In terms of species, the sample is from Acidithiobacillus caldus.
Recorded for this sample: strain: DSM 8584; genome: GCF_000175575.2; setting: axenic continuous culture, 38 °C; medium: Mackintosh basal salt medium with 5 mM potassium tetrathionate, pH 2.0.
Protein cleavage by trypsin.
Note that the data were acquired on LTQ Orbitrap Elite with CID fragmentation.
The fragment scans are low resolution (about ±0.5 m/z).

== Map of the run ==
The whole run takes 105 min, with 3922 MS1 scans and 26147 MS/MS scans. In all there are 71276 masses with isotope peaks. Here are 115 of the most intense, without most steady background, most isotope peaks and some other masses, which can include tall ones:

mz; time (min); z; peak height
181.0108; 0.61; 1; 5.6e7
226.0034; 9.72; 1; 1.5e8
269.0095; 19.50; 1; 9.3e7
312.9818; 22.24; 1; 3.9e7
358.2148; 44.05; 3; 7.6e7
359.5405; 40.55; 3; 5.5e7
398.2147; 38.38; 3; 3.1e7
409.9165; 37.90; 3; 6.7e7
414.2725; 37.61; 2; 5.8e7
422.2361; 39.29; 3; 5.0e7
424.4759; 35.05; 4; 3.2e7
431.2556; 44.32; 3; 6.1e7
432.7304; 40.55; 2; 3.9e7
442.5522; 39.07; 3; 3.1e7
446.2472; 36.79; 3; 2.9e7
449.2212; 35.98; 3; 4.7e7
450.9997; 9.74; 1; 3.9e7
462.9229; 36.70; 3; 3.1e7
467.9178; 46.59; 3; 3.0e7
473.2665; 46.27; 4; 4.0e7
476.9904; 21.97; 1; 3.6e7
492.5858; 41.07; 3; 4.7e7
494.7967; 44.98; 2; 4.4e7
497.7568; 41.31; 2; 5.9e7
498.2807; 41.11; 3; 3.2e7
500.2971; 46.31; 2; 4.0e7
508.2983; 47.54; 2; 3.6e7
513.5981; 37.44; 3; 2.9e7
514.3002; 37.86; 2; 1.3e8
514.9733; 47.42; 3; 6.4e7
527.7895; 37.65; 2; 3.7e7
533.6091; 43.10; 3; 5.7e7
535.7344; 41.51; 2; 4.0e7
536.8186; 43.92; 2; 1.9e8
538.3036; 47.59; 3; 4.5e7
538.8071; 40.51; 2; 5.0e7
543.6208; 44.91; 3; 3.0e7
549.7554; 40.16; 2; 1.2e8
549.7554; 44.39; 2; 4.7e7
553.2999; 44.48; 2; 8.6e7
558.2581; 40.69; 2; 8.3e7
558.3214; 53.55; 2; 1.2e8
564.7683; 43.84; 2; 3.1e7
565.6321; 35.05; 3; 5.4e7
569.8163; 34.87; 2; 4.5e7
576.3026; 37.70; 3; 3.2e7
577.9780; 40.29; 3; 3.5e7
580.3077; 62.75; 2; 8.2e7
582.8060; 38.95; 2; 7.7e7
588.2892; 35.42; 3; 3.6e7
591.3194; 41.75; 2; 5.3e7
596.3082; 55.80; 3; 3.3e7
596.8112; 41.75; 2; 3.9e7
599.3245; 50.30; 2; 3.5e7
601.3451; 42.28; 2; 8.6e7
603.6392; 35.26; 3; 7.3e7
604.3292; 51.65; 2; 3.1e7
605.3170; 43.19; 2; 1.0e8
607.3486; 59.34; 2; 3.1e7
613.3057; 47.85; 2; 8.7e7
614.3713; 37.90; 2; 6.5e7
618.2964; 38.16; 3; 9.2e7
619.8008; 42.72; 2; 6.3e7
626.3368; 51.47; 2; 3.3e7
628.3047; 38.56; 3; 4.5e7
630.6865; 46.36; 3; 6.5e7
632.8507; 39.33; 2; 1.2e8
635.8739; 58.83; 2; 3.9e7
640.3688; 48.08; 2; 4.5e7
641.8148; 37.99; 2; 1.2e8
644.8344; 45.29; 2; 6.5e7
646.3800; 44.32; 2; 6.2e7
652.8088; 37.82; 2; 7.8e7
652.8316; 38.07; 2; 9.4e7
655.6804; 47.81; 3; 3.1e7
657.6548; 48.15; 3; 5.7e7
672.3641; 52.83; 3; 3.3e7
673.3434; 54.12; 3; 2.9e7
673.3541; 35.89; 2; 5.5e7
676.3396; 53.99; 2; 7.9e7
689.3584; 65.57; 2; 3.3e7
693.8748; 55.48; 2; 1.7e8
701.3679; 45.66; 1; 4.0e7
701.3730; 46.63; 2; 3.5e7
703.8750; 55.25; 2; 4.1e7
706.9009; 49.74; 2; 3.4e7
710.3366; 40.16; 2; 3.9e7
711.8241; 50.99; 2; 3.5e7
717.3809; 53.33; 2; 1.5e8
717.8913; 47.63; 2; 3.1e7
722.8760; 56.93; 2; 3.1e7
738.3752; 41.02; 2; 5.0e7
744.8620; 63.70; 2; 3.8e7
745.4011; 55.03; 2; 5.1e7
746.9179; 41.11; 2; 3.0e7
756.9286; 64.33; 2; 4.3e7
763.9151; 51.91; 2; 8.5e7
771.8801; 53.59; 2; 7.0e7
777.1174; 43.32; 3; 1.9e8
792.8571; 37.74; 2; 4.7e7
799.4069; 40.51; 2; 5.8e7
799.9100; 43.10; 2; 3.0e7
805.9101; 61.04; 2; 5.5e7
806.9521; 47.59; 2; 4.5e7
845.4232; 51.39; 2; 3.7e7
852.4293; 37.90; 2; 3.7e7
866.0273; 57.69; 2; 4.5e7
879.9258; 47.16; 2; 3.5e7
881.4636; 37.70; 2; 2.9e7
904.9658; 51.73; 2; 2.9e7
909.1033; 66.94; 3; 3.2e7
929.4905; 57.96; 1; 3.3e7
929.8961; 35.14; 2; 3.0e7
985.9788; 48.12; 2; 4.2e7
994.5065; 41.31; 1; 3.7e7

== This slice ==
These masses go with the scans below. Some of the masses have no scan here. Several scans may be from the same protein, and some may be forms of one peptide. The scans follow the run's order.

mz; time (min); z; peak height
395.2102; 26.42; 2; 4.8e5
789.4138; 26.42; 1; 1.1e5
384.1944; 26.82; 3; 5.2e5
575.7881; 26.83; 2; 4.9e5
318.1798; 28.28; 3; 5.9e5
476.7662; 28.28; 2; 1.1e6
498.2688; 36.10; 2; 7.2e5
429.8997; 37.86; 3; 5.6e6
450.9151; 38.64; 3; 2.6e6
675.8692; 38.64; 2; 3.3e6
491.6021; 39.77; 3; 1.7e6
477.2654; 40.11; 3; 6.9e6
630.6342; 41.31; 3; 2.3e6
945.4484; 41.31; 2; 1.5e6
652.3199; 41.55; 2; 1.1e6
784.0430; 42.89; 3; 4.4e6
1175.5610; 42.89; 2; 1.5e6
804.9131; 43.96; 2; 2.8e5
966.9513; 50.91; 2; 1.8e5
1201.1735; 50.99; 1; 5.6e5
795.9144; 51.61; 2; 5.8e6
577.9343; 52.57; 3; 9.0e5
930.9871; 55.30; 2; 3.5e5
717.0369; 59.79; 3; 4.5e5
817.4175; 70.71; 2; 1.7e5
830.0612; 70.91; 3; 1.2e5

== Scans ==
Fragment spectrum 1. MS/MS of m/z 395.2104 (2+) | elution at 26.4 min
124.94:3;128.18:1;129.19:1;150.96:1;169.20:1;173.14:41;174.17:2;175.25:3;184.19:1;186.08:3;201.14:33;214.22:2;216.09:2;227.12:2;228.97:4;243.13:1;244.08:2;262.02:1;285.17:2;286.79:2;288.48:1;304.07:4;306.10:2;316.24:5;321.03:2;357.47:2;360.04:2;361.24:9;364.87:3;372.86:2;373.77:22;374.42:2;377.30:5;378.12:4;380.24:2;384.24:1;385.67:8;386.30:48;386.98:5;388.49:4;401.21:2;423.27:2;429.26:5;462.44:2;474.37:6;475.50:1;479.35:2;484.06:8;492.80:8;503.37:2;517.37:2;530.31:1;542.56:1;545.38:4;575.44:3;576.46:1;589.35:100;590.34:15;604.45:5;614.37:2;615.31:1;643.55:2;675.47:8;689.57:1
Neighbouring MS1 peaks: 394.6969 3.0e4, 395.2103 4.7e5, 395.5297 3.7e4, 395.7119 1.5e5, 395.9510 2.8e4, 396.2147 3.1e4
Best candidate: TVDLGER
Chance of being right: 0.98
Assigned peaks:
173.14: a2+
175.25: y1+
201.14: b2+
304.07: y2+
316.24: b3+
361.24: y3+
386.30: precursor-H2O++
429.26: b4+
474.37: y4+
475.50: y4+ isotope
589.35: y5+
590.34: y5+ isotope

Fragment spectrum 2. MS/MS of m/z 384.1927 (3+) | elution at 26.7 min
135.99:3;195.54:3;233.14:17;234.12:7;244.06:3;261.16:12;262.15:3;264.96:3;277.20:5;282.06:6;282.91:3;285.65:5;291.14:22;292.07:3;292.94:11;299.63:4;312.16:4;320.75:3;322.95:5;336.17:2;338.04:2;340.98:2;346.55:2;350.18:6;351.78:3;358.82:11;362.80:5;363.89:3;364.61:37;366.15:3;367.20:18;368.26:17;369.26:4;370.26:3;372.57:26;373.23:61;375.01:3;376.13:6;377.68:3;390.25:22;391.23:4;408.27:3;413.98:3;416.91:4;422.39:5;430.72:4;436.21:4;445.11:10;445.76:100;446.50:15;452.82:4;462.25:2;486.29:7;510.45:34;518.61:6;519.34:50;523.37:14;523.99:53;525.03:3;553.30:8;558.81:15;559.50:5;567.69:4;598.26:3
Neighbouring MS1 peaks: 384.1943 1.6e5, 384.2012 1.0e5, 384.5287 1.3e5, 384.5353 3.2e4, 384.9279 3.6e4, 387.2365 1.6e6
Best candidate: NFHQAYVSGK
Chance of being right: 0.80
Assigned peaks:
135.99: Y immonium
291.14: y3+
390.25: y4+
391.23: y4+ isotope
445.11: y8++
553.30: y5+
598.26: b5+

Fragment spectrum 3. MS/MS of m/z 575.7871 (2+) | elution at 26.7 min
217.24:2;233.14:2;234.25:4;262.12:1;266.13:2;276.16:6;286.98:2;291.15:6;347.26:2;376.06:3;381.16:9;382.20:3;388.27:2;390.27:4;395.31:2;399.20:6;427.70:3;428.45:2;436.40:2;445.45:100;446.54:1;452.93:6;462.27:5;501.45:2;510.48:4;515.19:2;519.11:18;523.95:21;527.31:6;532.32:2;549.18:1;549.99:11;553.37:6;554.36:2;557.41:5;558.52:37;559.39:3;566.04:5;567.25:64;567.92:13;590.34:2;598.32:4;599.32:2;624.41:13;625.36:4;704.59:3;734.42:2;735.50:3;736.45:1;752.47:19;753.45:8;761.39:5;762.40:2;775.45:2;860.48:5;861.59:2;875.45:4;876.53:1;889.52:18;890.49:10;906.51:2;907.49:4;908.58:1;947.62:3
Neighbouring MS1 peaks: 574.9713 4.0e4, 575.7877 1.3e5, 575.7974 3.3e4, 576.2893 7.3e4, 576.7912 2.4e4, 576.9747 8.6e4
Best candidate: NFHQAYVSGK
Chance of being right: 0.99
Assigned peaks:
234.25: a2+
291.15: y3+
381.16: b3-H2O+
390.27: y4+
399.20: b3+
445.45: y8++
519.11: y9++
527.31: b4+
553.37: y5+
554.36: y5+ isotope
567.25: precursor-H2O++
598.32: b5+
599.32: b5+ isotope
624.41: y6+
625.36: y6+ isotope
735.50: y7-NH3+
736.45: y7-NH3+ isotope
752.47: y7+
753.45: y7+ isotope
761.39: b6+
762.40: b6+ isotope
860.48: b7+
861.59: b7+ isotope
889.52: y8+
890.49: y8+ isotope
947.62: b8+

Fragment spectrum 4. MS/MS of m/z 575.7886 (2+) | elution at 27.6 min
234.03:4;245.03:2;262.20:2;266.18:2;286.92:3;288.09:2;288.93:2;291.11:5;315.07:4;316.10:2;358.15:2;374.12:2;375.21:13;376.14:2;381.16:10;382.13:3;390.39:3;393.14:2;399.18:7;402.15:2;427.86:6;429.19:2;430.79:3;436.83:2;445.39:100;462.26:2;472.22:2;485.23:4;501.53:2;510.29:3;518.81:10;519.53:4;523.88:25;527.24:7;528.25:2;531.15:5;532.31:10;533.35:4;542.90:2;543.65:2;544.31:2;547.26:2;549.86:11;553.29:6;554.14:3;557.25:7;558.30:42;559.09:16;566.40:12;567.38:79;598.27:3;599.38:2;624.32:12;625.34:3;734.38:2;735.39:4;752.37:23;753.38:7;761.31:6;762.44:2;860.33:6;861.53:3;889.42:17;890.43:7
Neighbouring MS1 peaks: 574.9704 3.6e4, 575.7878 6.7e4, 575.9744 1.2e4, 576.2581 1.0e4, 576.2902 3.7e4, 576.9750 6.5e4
The same precursor as scan 3. Shared peaks include scan 3's b7+, y3+, y5+, y6+, y7+, y8+, y8++ and y9++.
Best candidate: NFHQAYVSGK
Chance of being right: 0.99
Assigned peaks:
234.03: a2+
245.03: b2-NH3+
291.11: y3+
381.16: b3-H2O+
399.18: b3+
445.39: y8++
518.81: y9++
527.24: b4+
528.25: b4+ isotope
553.29: y5+
598.27: b5+
599.38: b5+ isotope
624.32: y6+
625.34: y6+ isotope
734.38: y7-H2O+
735.39: y7-NH3+
752.37: y7+
753.38: y7+ isotope
761.31: b6+
762.44: b6+ isotope
860.33: b7+
889.42: y8+
890.43: y8+ isotope

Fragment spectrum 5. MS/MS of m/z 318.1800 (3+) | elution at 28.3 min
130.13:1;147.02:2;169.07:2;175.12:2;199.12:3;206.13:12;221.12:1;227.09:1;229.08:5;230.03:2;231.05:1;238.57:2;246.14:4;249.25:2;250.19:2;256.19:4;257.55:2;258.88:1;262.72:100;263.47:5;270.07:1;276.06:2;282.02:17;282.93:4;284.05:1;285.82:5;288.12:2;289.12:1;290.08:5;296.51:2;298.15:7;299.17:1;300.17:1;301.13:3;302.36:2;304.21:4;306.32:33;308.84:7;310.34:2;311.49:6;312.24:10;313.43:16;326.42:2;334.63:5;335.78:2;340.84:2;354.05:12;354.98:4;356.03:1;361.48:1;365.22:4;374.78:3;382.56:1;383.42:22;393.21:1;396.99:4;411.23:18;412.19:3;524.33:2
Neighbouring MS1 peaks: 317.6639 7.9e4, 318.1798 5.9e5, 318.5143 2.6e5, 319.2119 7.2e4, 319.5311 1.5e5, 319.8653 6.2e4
Best candidate: EGEIIVHR
Chance of being right: 0.99
Assigned peaks:
206.13: b4-H2O++ or y3++
262.72: y4++
298.15: b3-H2O+
411.23: y3+

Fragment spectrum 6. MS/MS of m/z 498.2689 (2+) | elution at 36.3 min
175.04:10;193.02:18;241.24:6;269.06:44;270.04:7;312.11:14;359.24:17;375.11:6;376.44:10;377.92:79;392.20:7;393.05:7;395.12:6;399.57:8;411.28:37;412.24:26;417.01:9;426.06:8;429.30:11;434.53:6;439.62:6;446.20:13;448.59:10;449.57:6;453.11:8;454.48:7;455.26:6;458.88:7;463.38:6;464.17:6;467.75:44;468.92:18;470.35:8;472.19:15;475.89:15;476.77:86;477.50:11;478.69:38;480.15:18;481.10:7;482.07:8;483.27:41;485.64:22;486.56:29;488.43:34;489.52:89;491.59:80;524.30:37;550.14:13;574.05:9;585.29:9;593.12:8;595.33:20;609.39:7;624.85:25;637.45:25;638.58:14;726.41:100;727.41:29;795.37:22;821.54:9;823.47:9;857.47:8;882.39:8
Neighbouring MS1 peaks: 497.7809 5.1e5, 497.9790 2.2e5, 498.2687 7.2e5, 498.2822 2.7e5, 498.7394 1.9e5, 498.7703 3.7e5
Best candidate: (carb)-EGEIIVHR
Chance of being right: 0.80
Assigned peaks:
175.04: y1+
312.11: y2+
359.24: b3+
411.28: y3+
472.19: b4+
489.52: precursor-H2O++
524.30: y4+
585.29: b5+
637.45: y5+
638.58: y5+ isotope
821.54: b7+
823.47: y7+

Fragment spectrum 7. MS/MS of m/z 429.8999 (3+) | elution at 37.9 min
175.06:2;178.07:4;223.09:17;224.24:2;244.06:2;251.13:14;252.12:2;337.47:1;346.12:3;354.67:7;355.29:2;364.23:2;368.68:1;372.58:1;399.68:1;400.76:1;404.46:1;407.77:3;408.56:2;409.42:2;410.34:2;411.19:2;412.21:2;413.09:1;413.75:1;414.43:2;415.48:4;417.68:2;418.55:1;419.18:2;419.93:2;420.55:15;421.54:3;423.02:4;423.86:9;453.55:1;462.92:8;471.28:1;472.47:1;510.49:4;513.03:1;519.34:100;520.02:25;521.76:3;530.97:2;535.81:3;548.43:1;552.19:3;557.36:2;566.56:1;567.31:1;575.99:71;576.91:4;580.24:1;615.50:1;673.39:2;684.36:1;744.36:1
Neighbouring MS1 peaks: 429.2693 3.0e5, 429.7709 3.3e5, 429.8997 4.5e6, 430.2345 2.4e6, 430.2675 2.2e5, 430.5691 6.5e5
Best candidate: HIISEREFTR
Chance of being right: 0.99
Assigned peaks:
223.09: a2+
251.13: b2+
354.67: y5++
423.86: precursor-H2O+++
462.92: y7++
519.34: y8++
552.19: y4+
575.99: y9++

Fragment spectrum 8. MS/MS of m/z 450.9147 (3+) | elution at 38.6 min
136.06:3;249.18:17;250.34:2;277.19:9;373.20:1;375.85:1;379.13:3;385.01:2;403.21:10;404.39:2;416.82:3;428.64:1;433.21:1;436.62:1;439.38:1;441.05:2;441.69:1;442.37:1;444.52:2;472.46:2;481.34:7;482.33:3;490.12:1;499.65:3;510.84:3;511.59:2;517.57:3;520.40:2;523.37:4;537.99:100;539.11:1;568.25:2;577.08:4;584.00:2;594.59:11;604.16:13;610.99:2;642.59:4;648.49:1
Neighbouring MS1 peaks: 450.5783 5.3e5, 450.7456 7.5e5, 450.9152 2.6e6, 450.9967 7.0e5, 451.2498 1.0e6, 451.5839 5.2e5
Best candidate: YLIESAELREK
Chance of being right: 0.99
Assigned peaks:
249.18: a2+ or y6+++
277.19: b2+
416.82: y7++
481.34: y8++
537.99: y9++
594.59: y10++

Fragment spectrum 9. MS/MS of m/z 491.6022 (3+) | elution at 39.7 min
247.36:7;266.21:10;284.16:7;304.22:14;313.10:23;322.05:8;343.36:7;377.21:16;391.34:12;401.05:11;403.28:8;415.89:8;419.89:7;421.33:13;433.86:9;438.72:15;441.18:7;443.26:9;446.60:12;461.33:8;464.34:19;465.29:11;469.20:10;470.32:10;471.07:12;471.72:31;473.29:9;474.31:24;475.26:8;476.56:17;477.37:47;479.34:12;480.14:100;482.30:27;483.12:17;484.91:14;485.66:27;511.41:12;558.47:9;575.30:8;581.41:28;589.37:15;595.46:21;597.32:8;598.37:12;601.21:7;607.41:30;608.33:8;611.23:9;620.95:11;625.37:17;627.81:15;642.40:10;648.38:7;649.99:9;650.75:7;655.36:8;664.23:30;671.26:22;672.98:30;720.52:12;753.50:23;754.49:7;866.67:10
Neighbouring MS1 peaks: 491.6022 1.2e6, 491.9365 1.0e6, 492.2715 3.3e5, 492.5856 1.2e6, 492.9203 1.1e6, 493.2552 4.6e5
Best candidate: (carb)-RIPTNQLWHHK
Chance of being right: 0.85
Assigned peaks:
266.21: y2-H2O+
284.16: y2+
304.22: y4++ or b5-H2O++
377.21: b6++
403.28: y3-H2O+
415.89: y6-H2O++
421.33: y3+
433.86: b7++
511.41: b4+
589.37: y4-H2O+
595.46: b9++
607.41: y4+
608.33: y4+ isotope
625.37: b5+
720.52: y5+
753.50: b6+
754.49: b6+ isotope

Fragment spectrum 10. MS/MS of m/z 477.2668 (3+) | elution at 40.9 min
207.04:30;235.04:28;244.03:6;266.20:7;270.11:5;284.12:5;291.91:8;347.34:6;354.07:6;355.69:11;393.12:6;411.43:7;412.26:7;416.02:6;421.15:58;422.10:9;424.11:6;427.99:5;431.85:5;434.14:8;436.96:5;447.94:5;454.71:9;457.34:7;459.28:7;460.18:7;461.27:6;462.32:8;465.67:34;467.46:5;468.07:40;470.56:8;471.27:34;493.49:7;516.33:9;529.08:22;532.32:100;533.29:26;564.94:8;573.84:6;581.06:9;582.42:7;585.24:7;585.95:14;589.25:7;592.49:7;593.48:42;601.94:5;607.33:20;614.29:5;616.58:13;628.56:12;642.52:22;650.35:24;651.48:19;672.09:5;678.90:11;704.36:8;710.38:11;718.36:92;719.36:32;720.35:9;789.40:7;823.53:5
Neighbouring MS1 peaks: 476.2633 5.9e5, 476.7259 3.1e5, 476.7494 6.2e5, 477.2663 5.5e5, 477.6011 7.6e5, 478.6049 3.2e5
Compared with scan 9, the neutral mass is about 43.01 Da lighter. The peaks in common include scan 9's y2+, y3+ and y4+. Moved by the same mass, divided by the ion's charge: scan 9's b5+ to 582.42, b6+ to 710.38, b6++ to 355.69, b9++ to 573.84.
Best candidate: RIPTNQLWHHK
Chance of being right: 0.99
Assigned peaks:
270.11: b2+
284.12: y2+
355.69: b6++
421.15: y3+
422.10: y3+ isotope
471.27: precursor-H2O+++
532.32: y8++
564.94: b9-H2O++
573.84: b9++
581.06: y9++
582.42: b5+
589.25: y4-H2O+
607.33: y4+
642.52: b10++
710.38: b6+
823.53: b7+

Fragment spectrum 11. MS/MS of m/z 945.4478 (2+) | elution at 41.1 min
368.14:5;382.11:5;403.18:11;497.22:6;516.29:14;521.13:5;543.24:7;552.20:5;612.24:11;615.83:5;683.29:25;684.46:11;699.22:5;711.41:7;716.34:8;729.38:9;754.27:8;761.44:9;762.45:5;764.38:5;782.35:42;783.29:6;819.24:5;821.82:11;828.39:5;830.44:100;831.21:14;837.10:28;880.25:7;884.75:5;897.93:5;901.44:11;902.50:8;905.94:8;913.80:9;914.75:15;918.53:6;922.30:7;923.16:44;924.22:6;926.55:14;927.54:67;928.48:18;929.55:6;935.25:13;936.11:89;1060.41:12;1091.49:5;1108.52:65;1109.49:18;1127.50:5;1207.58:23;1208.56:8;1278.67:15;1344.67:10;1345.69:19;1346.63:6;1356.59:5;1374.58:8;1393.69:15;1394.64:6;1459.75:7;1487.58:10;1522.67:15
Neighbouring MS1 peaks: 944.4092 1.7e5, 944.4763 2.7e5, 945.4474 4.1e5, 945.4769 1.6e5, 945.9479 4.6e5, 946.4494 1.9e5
Best candidate: MVHEDAVYDNTVLGGNR
Chance of being right: 0.99
Assigned peaks:
368.14: b3+
403.18: y4+
497.22: b4+
516.29: y5+
612.24: b5+
683.29: b6+
684.46: b6+ isotope
716.34: y7+
754.27: a7+
764.38: b7-H2O+
782.35: b7+
783.29: b7+ isotope
830.44: y8+
936.11: precursor-H2O++
1060.41: b9+
1091.49: y10-NH3+
1108.52: y10+
1109.49: y10+ isotope
1207.58: y11+
1208.56: y11+ isotope
1278.67: y12+
1356.59: b12-H2O+
1374.58: b12+
1393.69: y13+
1394.64: y13+ isotope
1459.75: a13+
1487.58: b13+
1522.67: y14+

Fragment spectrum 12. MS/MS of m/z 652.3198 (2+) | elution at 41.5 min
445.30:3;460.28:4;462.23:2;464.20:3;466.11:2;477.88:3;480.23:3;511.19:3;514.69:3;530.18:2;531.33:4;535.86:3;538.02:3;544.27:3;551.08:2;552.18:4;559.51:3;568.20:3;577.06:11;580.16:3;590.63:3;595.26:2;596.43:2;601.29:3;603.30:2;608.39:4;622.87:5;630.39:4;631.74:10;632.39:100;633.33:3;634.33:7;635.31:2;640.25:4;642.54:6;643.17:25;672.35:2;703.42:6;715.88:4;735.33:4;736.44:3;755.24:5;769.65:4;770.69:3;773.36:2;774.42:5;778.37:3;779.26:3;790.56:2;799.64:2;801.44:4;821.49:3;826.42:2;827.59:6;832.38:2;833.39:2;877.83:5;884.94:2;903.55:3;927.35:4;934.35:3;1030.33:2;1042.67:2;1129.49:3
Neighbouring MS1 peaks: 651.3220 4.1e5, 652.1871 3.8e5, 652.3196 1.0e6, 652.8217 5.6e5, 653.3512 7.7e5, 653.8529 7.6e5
Best candidate: AEEAEAATAWVR
Chance of being right: 0.99
Assigned peaks:
460.28: y3+
530.18: b5+
531.33: y4+
601.29: b6+
632.39: y5+
633.33: y5+ isotope
643.17: precursor-H2O++
672.35: b7+
703.42: y6+
755.24: b8-H2O+
773.36: b8+
774.42: y7+
826.42: b9-H2O+
903.55: y8+
1129.49: b11+

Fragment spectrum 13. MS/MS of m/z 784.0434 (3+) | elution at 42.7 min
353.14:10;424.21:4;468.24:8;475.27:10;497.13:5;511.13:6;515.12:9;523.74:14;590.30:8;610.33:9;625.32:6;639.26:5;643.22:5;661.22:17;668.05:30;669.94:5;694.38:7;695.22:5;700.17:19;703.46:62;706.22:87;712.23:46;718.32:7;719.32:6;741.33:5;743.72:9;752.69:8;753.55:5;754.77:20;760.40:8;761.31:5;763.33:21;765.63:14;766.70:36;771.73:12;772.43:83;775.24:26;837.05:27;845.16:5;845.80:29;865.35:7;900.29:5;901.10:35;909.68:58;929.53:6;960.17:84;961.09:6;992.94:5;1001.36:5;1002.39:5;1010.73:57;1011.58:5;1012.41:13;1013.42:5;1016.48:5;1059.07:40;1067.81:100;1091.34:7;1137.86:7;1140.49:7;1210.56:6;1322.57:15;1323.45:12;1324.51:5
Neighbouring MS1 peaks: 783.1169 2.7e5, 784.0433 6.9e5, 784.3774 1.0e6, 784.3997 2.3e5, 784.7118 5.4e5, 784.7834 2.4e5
Best candidate: SENTTQQGVAGHGAFFQDTNLK
Chance of being right: 0.99
Assigned peaks:
475.27: y4+
515.12: b5-H2O+
590.30: y5+
625.32: b13-H2O++
639.26: y11++
643.22: b6-H2O+
661.22: b6+
668.05: y12++
669.94: b14++
703.46: y13++
712.23: y20+++
718.32: y6+
743.72: b15++
772.43: y15-H2O++ or b7-NH3+
845.80: y16++
865.35: y7+
909.68: y17++
960.17: y18++
1010.73: y19++
1012.41: y8+
1013.42: y8+ isotope
1016.48: b10+
1067.81: y20++
1140.49: y10+
1210.56: b12+

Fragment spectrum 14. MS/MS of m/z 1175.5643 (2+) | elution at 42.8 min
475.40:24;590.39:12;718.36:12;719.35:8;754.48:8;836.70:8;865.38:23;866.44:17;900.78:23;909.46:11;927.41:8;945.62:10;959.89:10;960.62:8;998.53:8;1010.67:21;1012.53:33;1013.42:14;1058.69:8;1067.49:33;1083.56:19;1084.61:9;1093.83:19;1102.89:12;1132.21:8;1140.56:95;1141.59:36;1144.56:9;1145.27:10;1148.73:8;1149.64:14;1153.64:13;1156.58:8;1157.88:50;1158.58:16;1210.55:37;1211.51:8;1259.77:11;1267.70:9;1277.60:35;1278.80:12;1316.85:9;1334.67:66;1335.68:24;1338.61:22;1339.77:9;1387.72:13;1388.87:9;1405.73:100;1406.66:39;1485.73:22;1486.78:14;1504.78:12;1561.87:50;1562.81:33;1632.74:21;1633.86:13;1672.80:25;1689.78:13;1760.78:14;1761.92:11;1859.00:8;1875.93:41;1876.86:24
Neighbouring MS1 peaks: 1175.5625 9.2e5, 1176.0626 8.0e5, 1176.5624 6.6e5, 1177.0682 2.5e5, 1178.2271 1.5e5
The same neutral mass as scan 13, in a different charge state and at about the same time. Recurring here: that scan's y5+, y6+, y7+, y8+, y10+, y17++, y19++ and y20++.
Best candidate: SENTTQQGVAGHGAFFQDTNLK
Chance of being right: 0.99
Assigned peaks:
475.40: y4+
590.39: y5+
718.36: y6+
836.70: y16-H2O++
865.38: y7+
866.44: y7+ isotope
909.46: y17++
927.41: b9-H2O+
998.53: b10-H2O+
1010.67: y19++
1012.53: y8+
1013.42: y8+ isotope
1058.69: y20-H2O++
1067.49: y20++
1083.56: y9+
1084.61: y9+ isotope
1132.21: y21++
1140.56: y10+
1141.59: y10+ isotope
1210.55: b12+
1211.51: b12+ isotope
1267.70: b13+
1277.60: y11+
1278.80: y11+ isotope
1334.67: y12+
1335.68: y12+ isotope
1338.61: b14+
1339.77: b14+ isotope
1387.72: y13-H2O+
1388.87: y13-H2O+ isotope
1405.73: y13+
1406.66: y13+ isotope
1485.73: b15+
1504.78: y14+
1561.87: y15+
1562.81: y15+ isotope
1632.74: b16+
1633.86: b16+ isotope
1672.80: y16-NH3+
1689.78: y16+
1760.78: b17+
1761.92: b17+ isotope
1875.93: b18+
1876.86: b18+ isotope

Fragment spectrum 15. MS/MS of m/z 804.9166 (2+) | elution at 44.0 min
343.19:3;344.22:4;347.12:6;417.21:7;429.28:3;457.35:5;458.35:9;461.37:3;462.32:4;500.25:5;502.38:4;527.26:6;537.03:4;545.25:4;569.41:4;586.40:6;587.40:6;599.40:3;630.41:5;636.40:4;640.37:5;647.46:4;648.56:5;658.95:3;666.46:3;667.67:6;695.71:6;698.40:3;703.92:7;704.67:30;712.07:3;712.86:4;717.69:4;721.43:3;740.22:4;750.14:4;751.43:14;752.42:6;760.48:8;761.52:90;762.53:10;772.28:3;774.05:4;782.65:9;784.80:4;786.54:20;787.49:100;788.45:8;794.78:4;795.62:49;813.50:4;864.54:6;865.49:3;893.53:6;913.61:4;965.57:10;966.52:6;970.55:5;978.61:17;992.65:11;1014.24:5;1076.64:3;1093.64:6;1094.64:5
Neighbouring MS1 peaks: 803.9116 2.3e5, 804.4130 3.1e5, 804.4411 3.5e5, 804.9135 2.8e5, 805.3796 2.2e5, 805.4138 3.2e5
Best candidate: IASELQTIDM(ox)SNIR as its M+2 isotope
Chance of being right: 0.65
Assigned peaks:
636.40: y5+
751.43: y6+
752.42: y6+ isotope
864.54: y7+
865.49: y7+ isotope
965.57: y8+
966.52: y8+ isotope
1076.64: y9-NH3+
1093.64: y9+
1094.64: y9+ isotope

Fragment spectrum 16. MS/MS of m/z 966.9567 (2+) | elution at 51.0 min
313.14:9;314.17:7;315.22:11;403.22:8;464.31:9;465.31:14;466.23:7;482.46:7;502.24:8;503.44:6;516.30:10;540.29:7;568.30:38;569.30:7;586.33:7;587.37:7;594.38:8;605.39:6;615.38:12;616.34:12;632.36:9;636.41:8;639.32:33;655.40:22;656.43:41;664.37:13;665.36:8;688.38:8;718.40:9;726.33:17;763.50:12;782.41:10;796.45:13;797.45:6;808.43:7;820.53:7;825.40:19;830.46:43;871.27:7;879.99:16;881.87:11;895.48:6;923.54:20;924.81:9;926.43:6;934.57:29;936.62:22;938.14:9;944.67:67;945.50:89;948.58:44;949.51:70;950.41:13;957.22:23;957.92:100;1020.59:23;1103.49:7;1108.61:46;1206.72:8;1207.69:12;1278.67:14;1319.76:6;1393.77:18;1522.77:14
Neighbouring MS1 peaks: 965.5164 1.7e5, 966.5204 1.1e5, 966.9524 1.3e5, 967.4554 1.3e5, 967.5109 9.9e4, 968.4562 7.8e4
Compared with scan 11, this peptide measures about 43.02 Da heavier. The peaks in common include that scan's y4+, y5+, y8+, y10+, y11+, y12+, y13+ and y14+. Shifted by that mass: scan 11's b4+ to 540.29, b5+ to 655.40, b6+ to 726.33, b7+ to 825.40, b9+ to 1103.49.
Best candidate: (carb)-MVHEDAVYDNTVLGGNR
Chance of being right: 0.80
Assigned peaks:
403.22: y4+
464.31: y9-H2O++
516.30: y5+
540.29: b4+
615.38: y6+
655.40: b5+
688.38: y13-H2O++
726.33: b6+
808.43: b7-NH3+
825.40: b7+
830.46: y8+
879.99: y16++ or b16++
945.50: y9+
957.92: precursor-H2O++
1103.49: b9+
1108.61: y10+
1207.69: y11+
1278.67: y12+
1393.77: y13+
1522.77: y14+

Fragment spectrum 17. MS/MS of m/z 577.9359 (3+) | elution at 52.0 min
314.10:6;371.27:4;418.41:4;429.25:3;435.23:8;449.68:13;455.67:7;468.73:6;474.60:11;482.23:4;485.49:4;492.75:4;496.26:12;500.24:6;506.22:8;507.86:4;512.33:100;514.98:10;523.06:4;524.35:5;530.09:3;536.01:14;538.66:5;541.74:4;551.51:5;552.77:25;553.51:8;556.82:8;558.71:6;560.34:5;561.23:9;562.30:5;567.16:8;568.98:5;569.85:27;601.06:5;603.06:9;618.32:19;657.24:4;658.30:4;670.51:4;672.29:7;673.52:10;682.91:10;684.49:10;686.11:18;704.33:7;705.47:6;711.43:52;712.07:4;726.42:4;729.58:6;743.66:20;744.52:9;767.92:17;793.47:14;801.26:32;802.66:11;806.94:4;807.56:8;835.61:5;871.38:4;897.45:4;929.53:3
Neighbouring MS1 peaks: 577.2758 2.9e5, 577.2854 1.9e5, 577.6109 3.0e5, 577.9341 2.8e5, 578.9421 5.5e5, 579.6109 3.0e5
Best candidate: MDDIREHMWELEK
Chance of being right: 0.99
Assigned peaks:
371.27: y3-H2O+
418.41: y6++
449.68: b7++
496.26: y11+++
500.24: y4-H2O+
514.98: b8++
672.29: b10++
686.11: y10++
704.33: y5+
743.66: y11++
793.47: b12++
801.26: y12++
897.45: b7+

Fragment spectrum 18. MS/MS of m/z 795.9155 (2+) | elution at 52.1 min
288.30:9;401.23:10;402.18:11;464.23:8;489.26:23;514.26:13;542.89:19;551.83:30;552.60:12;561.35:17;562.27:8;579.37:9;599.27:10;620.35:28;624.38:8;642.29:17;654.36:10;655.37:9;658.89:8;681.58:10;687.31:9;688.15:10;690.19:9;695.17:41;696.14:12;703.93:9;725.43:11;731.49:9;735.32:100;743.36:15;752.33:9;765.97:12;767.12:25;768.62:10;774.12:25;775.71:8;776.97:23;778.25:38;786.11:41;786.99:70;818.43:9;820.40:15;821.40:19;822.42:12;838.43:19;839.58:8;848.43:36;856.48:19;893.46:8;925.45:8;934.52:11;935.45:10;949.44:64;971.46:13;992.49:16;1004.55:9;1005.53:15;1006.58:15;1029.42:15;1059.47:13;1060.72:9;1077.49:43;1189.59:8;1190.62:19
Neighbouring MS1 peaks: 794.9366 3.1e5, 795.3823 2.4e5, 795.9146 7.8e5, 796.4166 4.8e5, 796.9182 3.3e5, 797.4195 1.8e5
Best candidate: IASELQTIDMSNIR
Chance of being right: 0.99
Assigned peaks:
288.30: y2+
401.23: b4+
402.18: y3+
489.26: y4+
514.26: b5+
620.35: y5+
624.38: b6-H2O+
642.29: b6+
703.93: y12++
725.43: b7-H2O+
735.32: y6+
743.36: b7+
786.99: precursor-H2O++
838.43: b8-H2O+
839.58: b8-H2O+ isotope
848.43: y7+
856.48: b8+
949.44: y8+
971.46: b9+
1059.47: y9-H2O+
1077.49: y9+
1189.59: b11+
1190.62: y10+

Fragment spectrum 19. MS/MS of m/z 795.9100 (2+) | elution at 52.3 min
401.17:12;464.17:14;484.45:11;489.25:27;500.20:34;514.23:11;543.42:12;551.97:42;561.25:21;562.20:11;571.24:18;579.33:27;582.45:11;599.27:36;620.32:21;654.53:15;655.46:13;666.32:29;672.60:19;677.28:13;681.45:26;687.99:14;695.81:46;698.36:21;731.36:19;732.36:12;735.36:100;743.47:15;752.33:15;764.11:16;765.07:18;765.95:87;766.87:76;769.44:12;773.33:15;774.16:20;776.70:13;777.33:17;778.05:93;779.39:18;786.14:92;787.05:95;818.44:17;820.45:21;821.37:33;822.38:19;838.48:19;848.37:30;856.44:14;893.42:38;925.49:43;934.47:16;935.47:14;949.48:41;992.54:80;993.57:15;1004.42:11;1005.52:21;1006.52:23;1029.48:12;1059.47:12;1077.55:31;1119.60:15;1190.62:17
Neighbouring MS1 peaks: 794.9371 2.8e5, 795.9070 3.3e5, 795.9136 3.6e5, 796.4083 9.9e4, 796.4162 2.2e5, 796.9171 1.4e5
Same precursor as scan 18 and at about the same time. Shared peaks include scan 18's b8+, y4+, y5+, y6+, y7+, y8+, y9+ and y10+.
Best candidate: IASELQTIDMSNIR
Chance of being right: 0.90
Assigned peaks:
401.17: b4+
489.25: y4+
514.23: b5+
620.32: y5+
735.36: y6+
743.47: b7+
787.05: precursor-H2O++
838.48: b8-H2O+
848.37: y7+
856.44: b8+
949.48: y8+
1077.55: y9+
1190.62: y10+

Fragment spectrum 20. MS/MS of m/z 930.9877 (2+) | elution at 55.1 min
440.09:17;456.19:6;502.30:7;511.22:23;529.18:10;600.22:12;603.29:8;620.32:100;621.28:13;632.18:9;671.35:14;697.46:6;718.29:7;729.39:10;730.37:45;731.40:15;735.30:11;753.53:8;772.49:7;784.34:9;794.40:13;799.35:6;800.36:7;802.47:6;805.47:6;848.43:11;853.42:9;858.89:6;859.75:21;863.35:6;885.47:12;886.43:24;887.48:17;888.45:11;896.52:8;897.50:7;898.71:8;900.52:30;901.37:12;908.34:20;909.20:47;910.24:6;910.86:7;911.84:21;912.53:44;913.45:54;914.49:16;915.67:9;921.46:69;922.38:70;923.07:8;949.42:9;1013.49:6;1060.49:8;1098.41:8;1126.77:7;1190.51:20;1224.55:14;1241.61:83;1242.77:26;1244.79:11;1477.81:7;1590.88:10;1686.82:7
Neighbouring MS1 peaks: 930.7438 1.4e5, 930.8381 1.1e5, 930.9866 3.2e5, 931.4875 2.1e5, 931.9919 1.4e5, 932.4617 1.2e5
Relative to scan 18, the neutral mass is about 270.14 Da heavier. The peaks in common include that scan's y5+, y6+, y7+, y8+ and y10+. Moved by the same mass: scan 18's b4+ to 671.35 (b6+ here), b5+ to 784.34 (b7+ here), b6+ to 912.53 (b8+ here), b7+ to 1013.49 (b9+ here), b8+ to 1126.77 (b10+ here).
Best candidate: NRIASELQTIDMSNIR
Chance of being right: 0.99
Assigned peaks:
603.29: y5-NH3+
620.32: y5+
621.28: y5+ isotope
671.35: b6+
718.29: y6-NH3+
730.37: b13++ or y13-H2O++
735.30: y6+
784.34: b7+
848.43: y7+
912.53: b8+
922.38: precursor-H2O++
949.42: y8+
1013.49: b9+
1060.49: y9-NH3+
1126.77: b10+
1190.51: y10+
1224.55: b11-NH3+
1241.61: b11+
1242.77: b11+ isotope
1477.81: y13+
1590.88: y14+
1686.82: b15+

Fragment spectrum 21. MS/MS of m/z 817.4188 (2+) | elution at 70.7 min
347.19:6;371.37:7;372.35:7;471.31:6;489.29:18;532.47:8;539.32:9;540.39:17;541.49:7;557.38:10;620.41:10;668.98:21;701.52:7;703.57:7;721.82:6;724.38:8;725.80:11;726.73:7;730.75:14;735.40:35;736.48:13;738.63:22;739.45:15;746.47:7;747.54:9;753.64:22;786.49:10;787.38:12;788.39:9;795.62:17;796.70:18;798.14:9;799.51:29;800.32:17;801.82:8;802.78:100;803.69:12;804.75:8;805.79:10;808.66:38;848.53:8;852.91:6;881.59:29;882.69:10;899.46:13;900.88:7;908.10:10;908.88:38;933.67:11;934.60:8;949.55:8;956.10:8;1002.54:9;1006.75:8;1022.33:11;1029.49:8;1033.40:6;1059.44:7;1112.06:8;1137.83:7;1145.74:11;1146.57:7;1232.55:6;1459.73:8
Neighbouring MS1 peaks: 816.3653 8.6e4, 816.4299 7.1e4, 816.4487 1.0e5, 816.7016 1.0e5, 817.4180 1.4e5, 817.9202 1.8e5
Against scan 18, the neutral mass is about 43.01 Da heavier. Shared peaks include scan 18's y4+, y5+, y6+, y7+ and y8+. Moved by the same mass: that scan's b5+ to 557.38, b7+ to 786.49, b8+ to 899.46, b11+ to 1232.55.
Best candidate: (carb)-IASELQTIDMSNIR
Chance of being right: 0.90
Assigned peaks:
471.31: y4-H2O+
489.29: y4+
539.32: b5-H2O+
557.38: b5+
620.41: y5+
735.40: y6+
736.48: y6+ isotope
786.49: b7+
808.66: precursor-H2O++
848.53: y7+
881.59: b8-H2O+
882.69: b8-H2O+ isotope
899.46: b8+
949.55: y8+
1059.44: y9-H2O+
1145.74: b10+
1146.57: b10+ isotope
1232.55: b11+
1459.73: b13+

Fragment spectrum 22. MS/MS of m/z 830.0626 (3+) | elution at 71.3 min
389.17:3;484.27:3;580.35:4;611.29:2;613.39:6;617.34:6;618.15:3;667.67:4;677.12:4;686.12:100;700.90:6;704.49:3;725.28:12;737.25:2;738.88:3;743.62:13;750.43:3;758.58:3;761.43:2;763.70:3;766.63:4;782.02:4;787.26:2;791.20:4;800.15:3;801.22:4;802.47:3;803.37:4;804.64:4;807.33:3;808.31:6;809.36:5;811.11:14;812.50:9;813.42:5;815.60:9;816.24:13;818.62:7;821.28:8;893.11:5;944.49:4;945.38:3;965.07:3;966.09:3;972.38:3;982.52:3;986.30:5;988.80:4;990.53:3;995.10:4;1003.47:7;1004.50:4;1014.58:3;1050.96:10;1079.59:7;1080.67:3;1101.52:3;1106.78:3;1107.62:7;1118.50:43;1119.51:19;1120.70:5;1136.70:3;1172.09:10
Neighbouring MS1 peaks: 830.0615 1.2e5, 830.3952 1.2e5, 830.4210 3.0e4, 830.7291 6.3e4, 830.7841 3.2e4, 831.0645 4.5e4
Relative to scan 17, this peptide measures about 756.38 Da heavier. The peaks in common include that scan's y5+, y10++ and y11++. Shifted by that mass, divided by the ion's charge: scan 17's b10++ to 1050.96 (b17++ here).
Best candidate: TVDLGDRMDDIREHMWELEK
Chance of being right: 0.99
Assigned peaks:
389.17: y3+
686.12: y10++
704.49: y5+
725.28: y17+++
743.62: y11++
944.49: y14++
972.38: y7+
1003.47: b9+
1004.50: b9+ isotope
1050.96: b17++
1101.52: y8+
1118.50: b10+
1119.51: b10+ isotope

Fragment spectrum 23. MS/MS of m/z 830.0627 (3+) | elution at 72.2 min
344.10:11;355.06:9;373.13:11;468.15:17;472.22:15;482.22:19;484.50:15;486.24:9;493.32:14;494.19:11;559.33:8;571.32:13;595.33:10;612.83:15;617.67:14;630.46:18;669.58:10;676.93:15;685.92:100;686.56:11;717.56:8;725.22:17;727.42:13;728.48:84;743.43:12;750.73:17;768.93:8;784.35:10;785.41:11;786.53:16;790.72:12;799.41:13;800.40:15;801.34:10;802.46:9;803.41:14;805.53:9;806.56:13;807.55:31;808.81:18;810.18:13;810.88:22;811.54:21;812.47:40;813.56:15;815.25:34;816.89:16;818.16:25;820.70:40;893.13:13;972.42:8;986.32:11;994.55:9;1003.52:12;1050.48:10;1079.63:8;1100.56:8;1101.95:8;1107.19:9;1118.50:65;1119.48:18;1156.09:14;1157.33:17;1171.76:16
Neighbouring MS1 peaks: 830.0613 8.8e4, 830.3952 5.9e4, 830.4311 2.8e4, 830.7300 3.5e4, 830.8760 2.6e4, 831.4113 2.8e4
The same precursor as scan 22. Recurring here: that scan's b9+, b10+, b17++, y7+, y10++, y11++ and y17+++.
Best candidate: TVDLGDRMDDIREHMWELEK
Chance of being right: 0.99
Assigned peaks:
468.15: b5-H2O+
486.24: b5+
685.92: y10++
725.22: y17+++
743.43: y11++
893.13: b15++
972.42: y7+
986.32: b16++ or b9-NH3+
1003.52: b9+
1050.48: b17++
1107.19: b18++
1118.50: b10+
1119.48: b10+ isotope
1171.76: b19++

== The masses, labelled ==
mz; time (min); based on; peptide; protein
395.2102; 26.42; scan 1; TVDLGER; a variant or close relative of Heterodisulfide reductase subunit B (A0A1E7YR02)
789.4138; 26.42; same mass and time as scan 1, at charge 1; TVDLGER; a variant or close relative of Heterodisulfide reductase subunit B (A0A1E7YR02)
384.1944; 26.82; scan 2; NFHQAYVSGK (uncertain); Heterodisulfide reductase subunit B (A0A1E7YR02), if the peptide is right
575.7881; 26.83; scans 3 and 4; NFHQAYVSGK; Heterodisulfide reductase subunit B (A0A1E7YR02)
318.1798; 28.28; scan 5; EGEIIVHR; Heterodisulfide reductase subunit B (A0A1E7YR02)
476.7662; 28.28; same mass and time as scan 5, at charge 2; EGEIIVHR; Heterodisulfide reductase subunit B (A0A1E7YR02)
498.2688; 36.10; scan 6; (carb)-EGEIIVHR (uncertain); Heterodisulfide reductase subunit B (A0A1E7YR02), if the peptide is right
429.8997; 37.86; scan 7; HIISEREFTR; Heterodisulfide reductase subunit B (A0A1E7YR02)
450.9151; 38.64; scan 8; YLIESAELREK; Heterodisulfide reductase subunit B (A0A1E7YR02)
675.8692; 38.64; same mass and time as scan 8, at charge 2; YLIESAELREK; Heterodisulfide reductase subunit B (A0A1E7YR02)
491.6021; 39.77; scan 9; (carb)-RIPTNQLWHHK; Heterodisulfide reductase subunit B (A0A1E7YR02)
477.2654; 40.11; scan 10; RIPTNQLWHHK; Heterodisulfide reductase subunit B (A0A1E7YR02)
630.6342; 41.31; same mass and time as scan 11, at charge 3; MVHEDAVYDNTVLGGNR; Heterodisulfide reductase subunit B (A0A1E7YR02)
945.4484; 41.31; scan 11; MVHEDAVYDNTVLGGNR; Heterodisulfide reductase subunit B (A0A1E7YR02)
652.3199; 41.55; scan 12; AEEAEAATAWVR; Heterodisulfide reductase subunit B (A0A1E7YR02)
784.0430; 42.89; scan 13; SENTTQQGVAGHGAFFQDTNLK; Heterodisulfide reductase subunit B (A0A1E7YR02)
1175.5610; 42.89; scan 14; SENTTQQGVAGHGAFFQDTNLK; Heterodisulfide reductase subunit B (A0A1E7YR02)
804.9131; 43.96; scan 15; IASELQTIDM(ox)SNIR as its M+2 isotope (uncertain); Heterodisulfide reductase subunit B (A0A1E7YR02), if the peptide is right
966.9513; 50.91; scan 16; (carb)-MVHEDAVYDNTVLGGNR (uncertain); Heterodisulfide reductase subunit B (A0A1E7YR02), if the peptide is right
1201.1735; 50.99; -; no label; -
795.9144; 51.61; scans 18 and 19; IASELQTIDMSNIR; Heterodisulfide reductase subunit B (A0A1E7YR02)
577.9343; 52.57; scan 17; MDDIREHMWELEK; Heterodisulfide reductase subunit B (A0A1E7YR02)
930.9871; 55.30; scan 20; NRIASELQTIDMSNIR; Heterodisulfide reductase subunit B (A0A1E7YR02)
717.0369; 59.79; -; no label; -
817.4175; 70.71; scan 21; (carb)-IASELQTIDMSNIR; Heterodisulfide reductase subunit B (A0A1E7YR02)
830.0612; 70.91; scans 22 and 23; TVDLGDRMDDIREHMWELEK; Heterodisulfide reductase subunit B (A0A1E7YR02)

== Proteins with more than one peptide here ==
- Scans 1, 3, 4, 5, 7, 8, 9, 10, 11, 12, 13, 14, 17, 18, 19, 20, 21, 22 and 23: 13 peptides of Heterodisulfide reductase subunit B (BAE27_00995, A0A1E7YR02) or of its close relatives. Scans 2, 6, 15 and 16 may belong here too.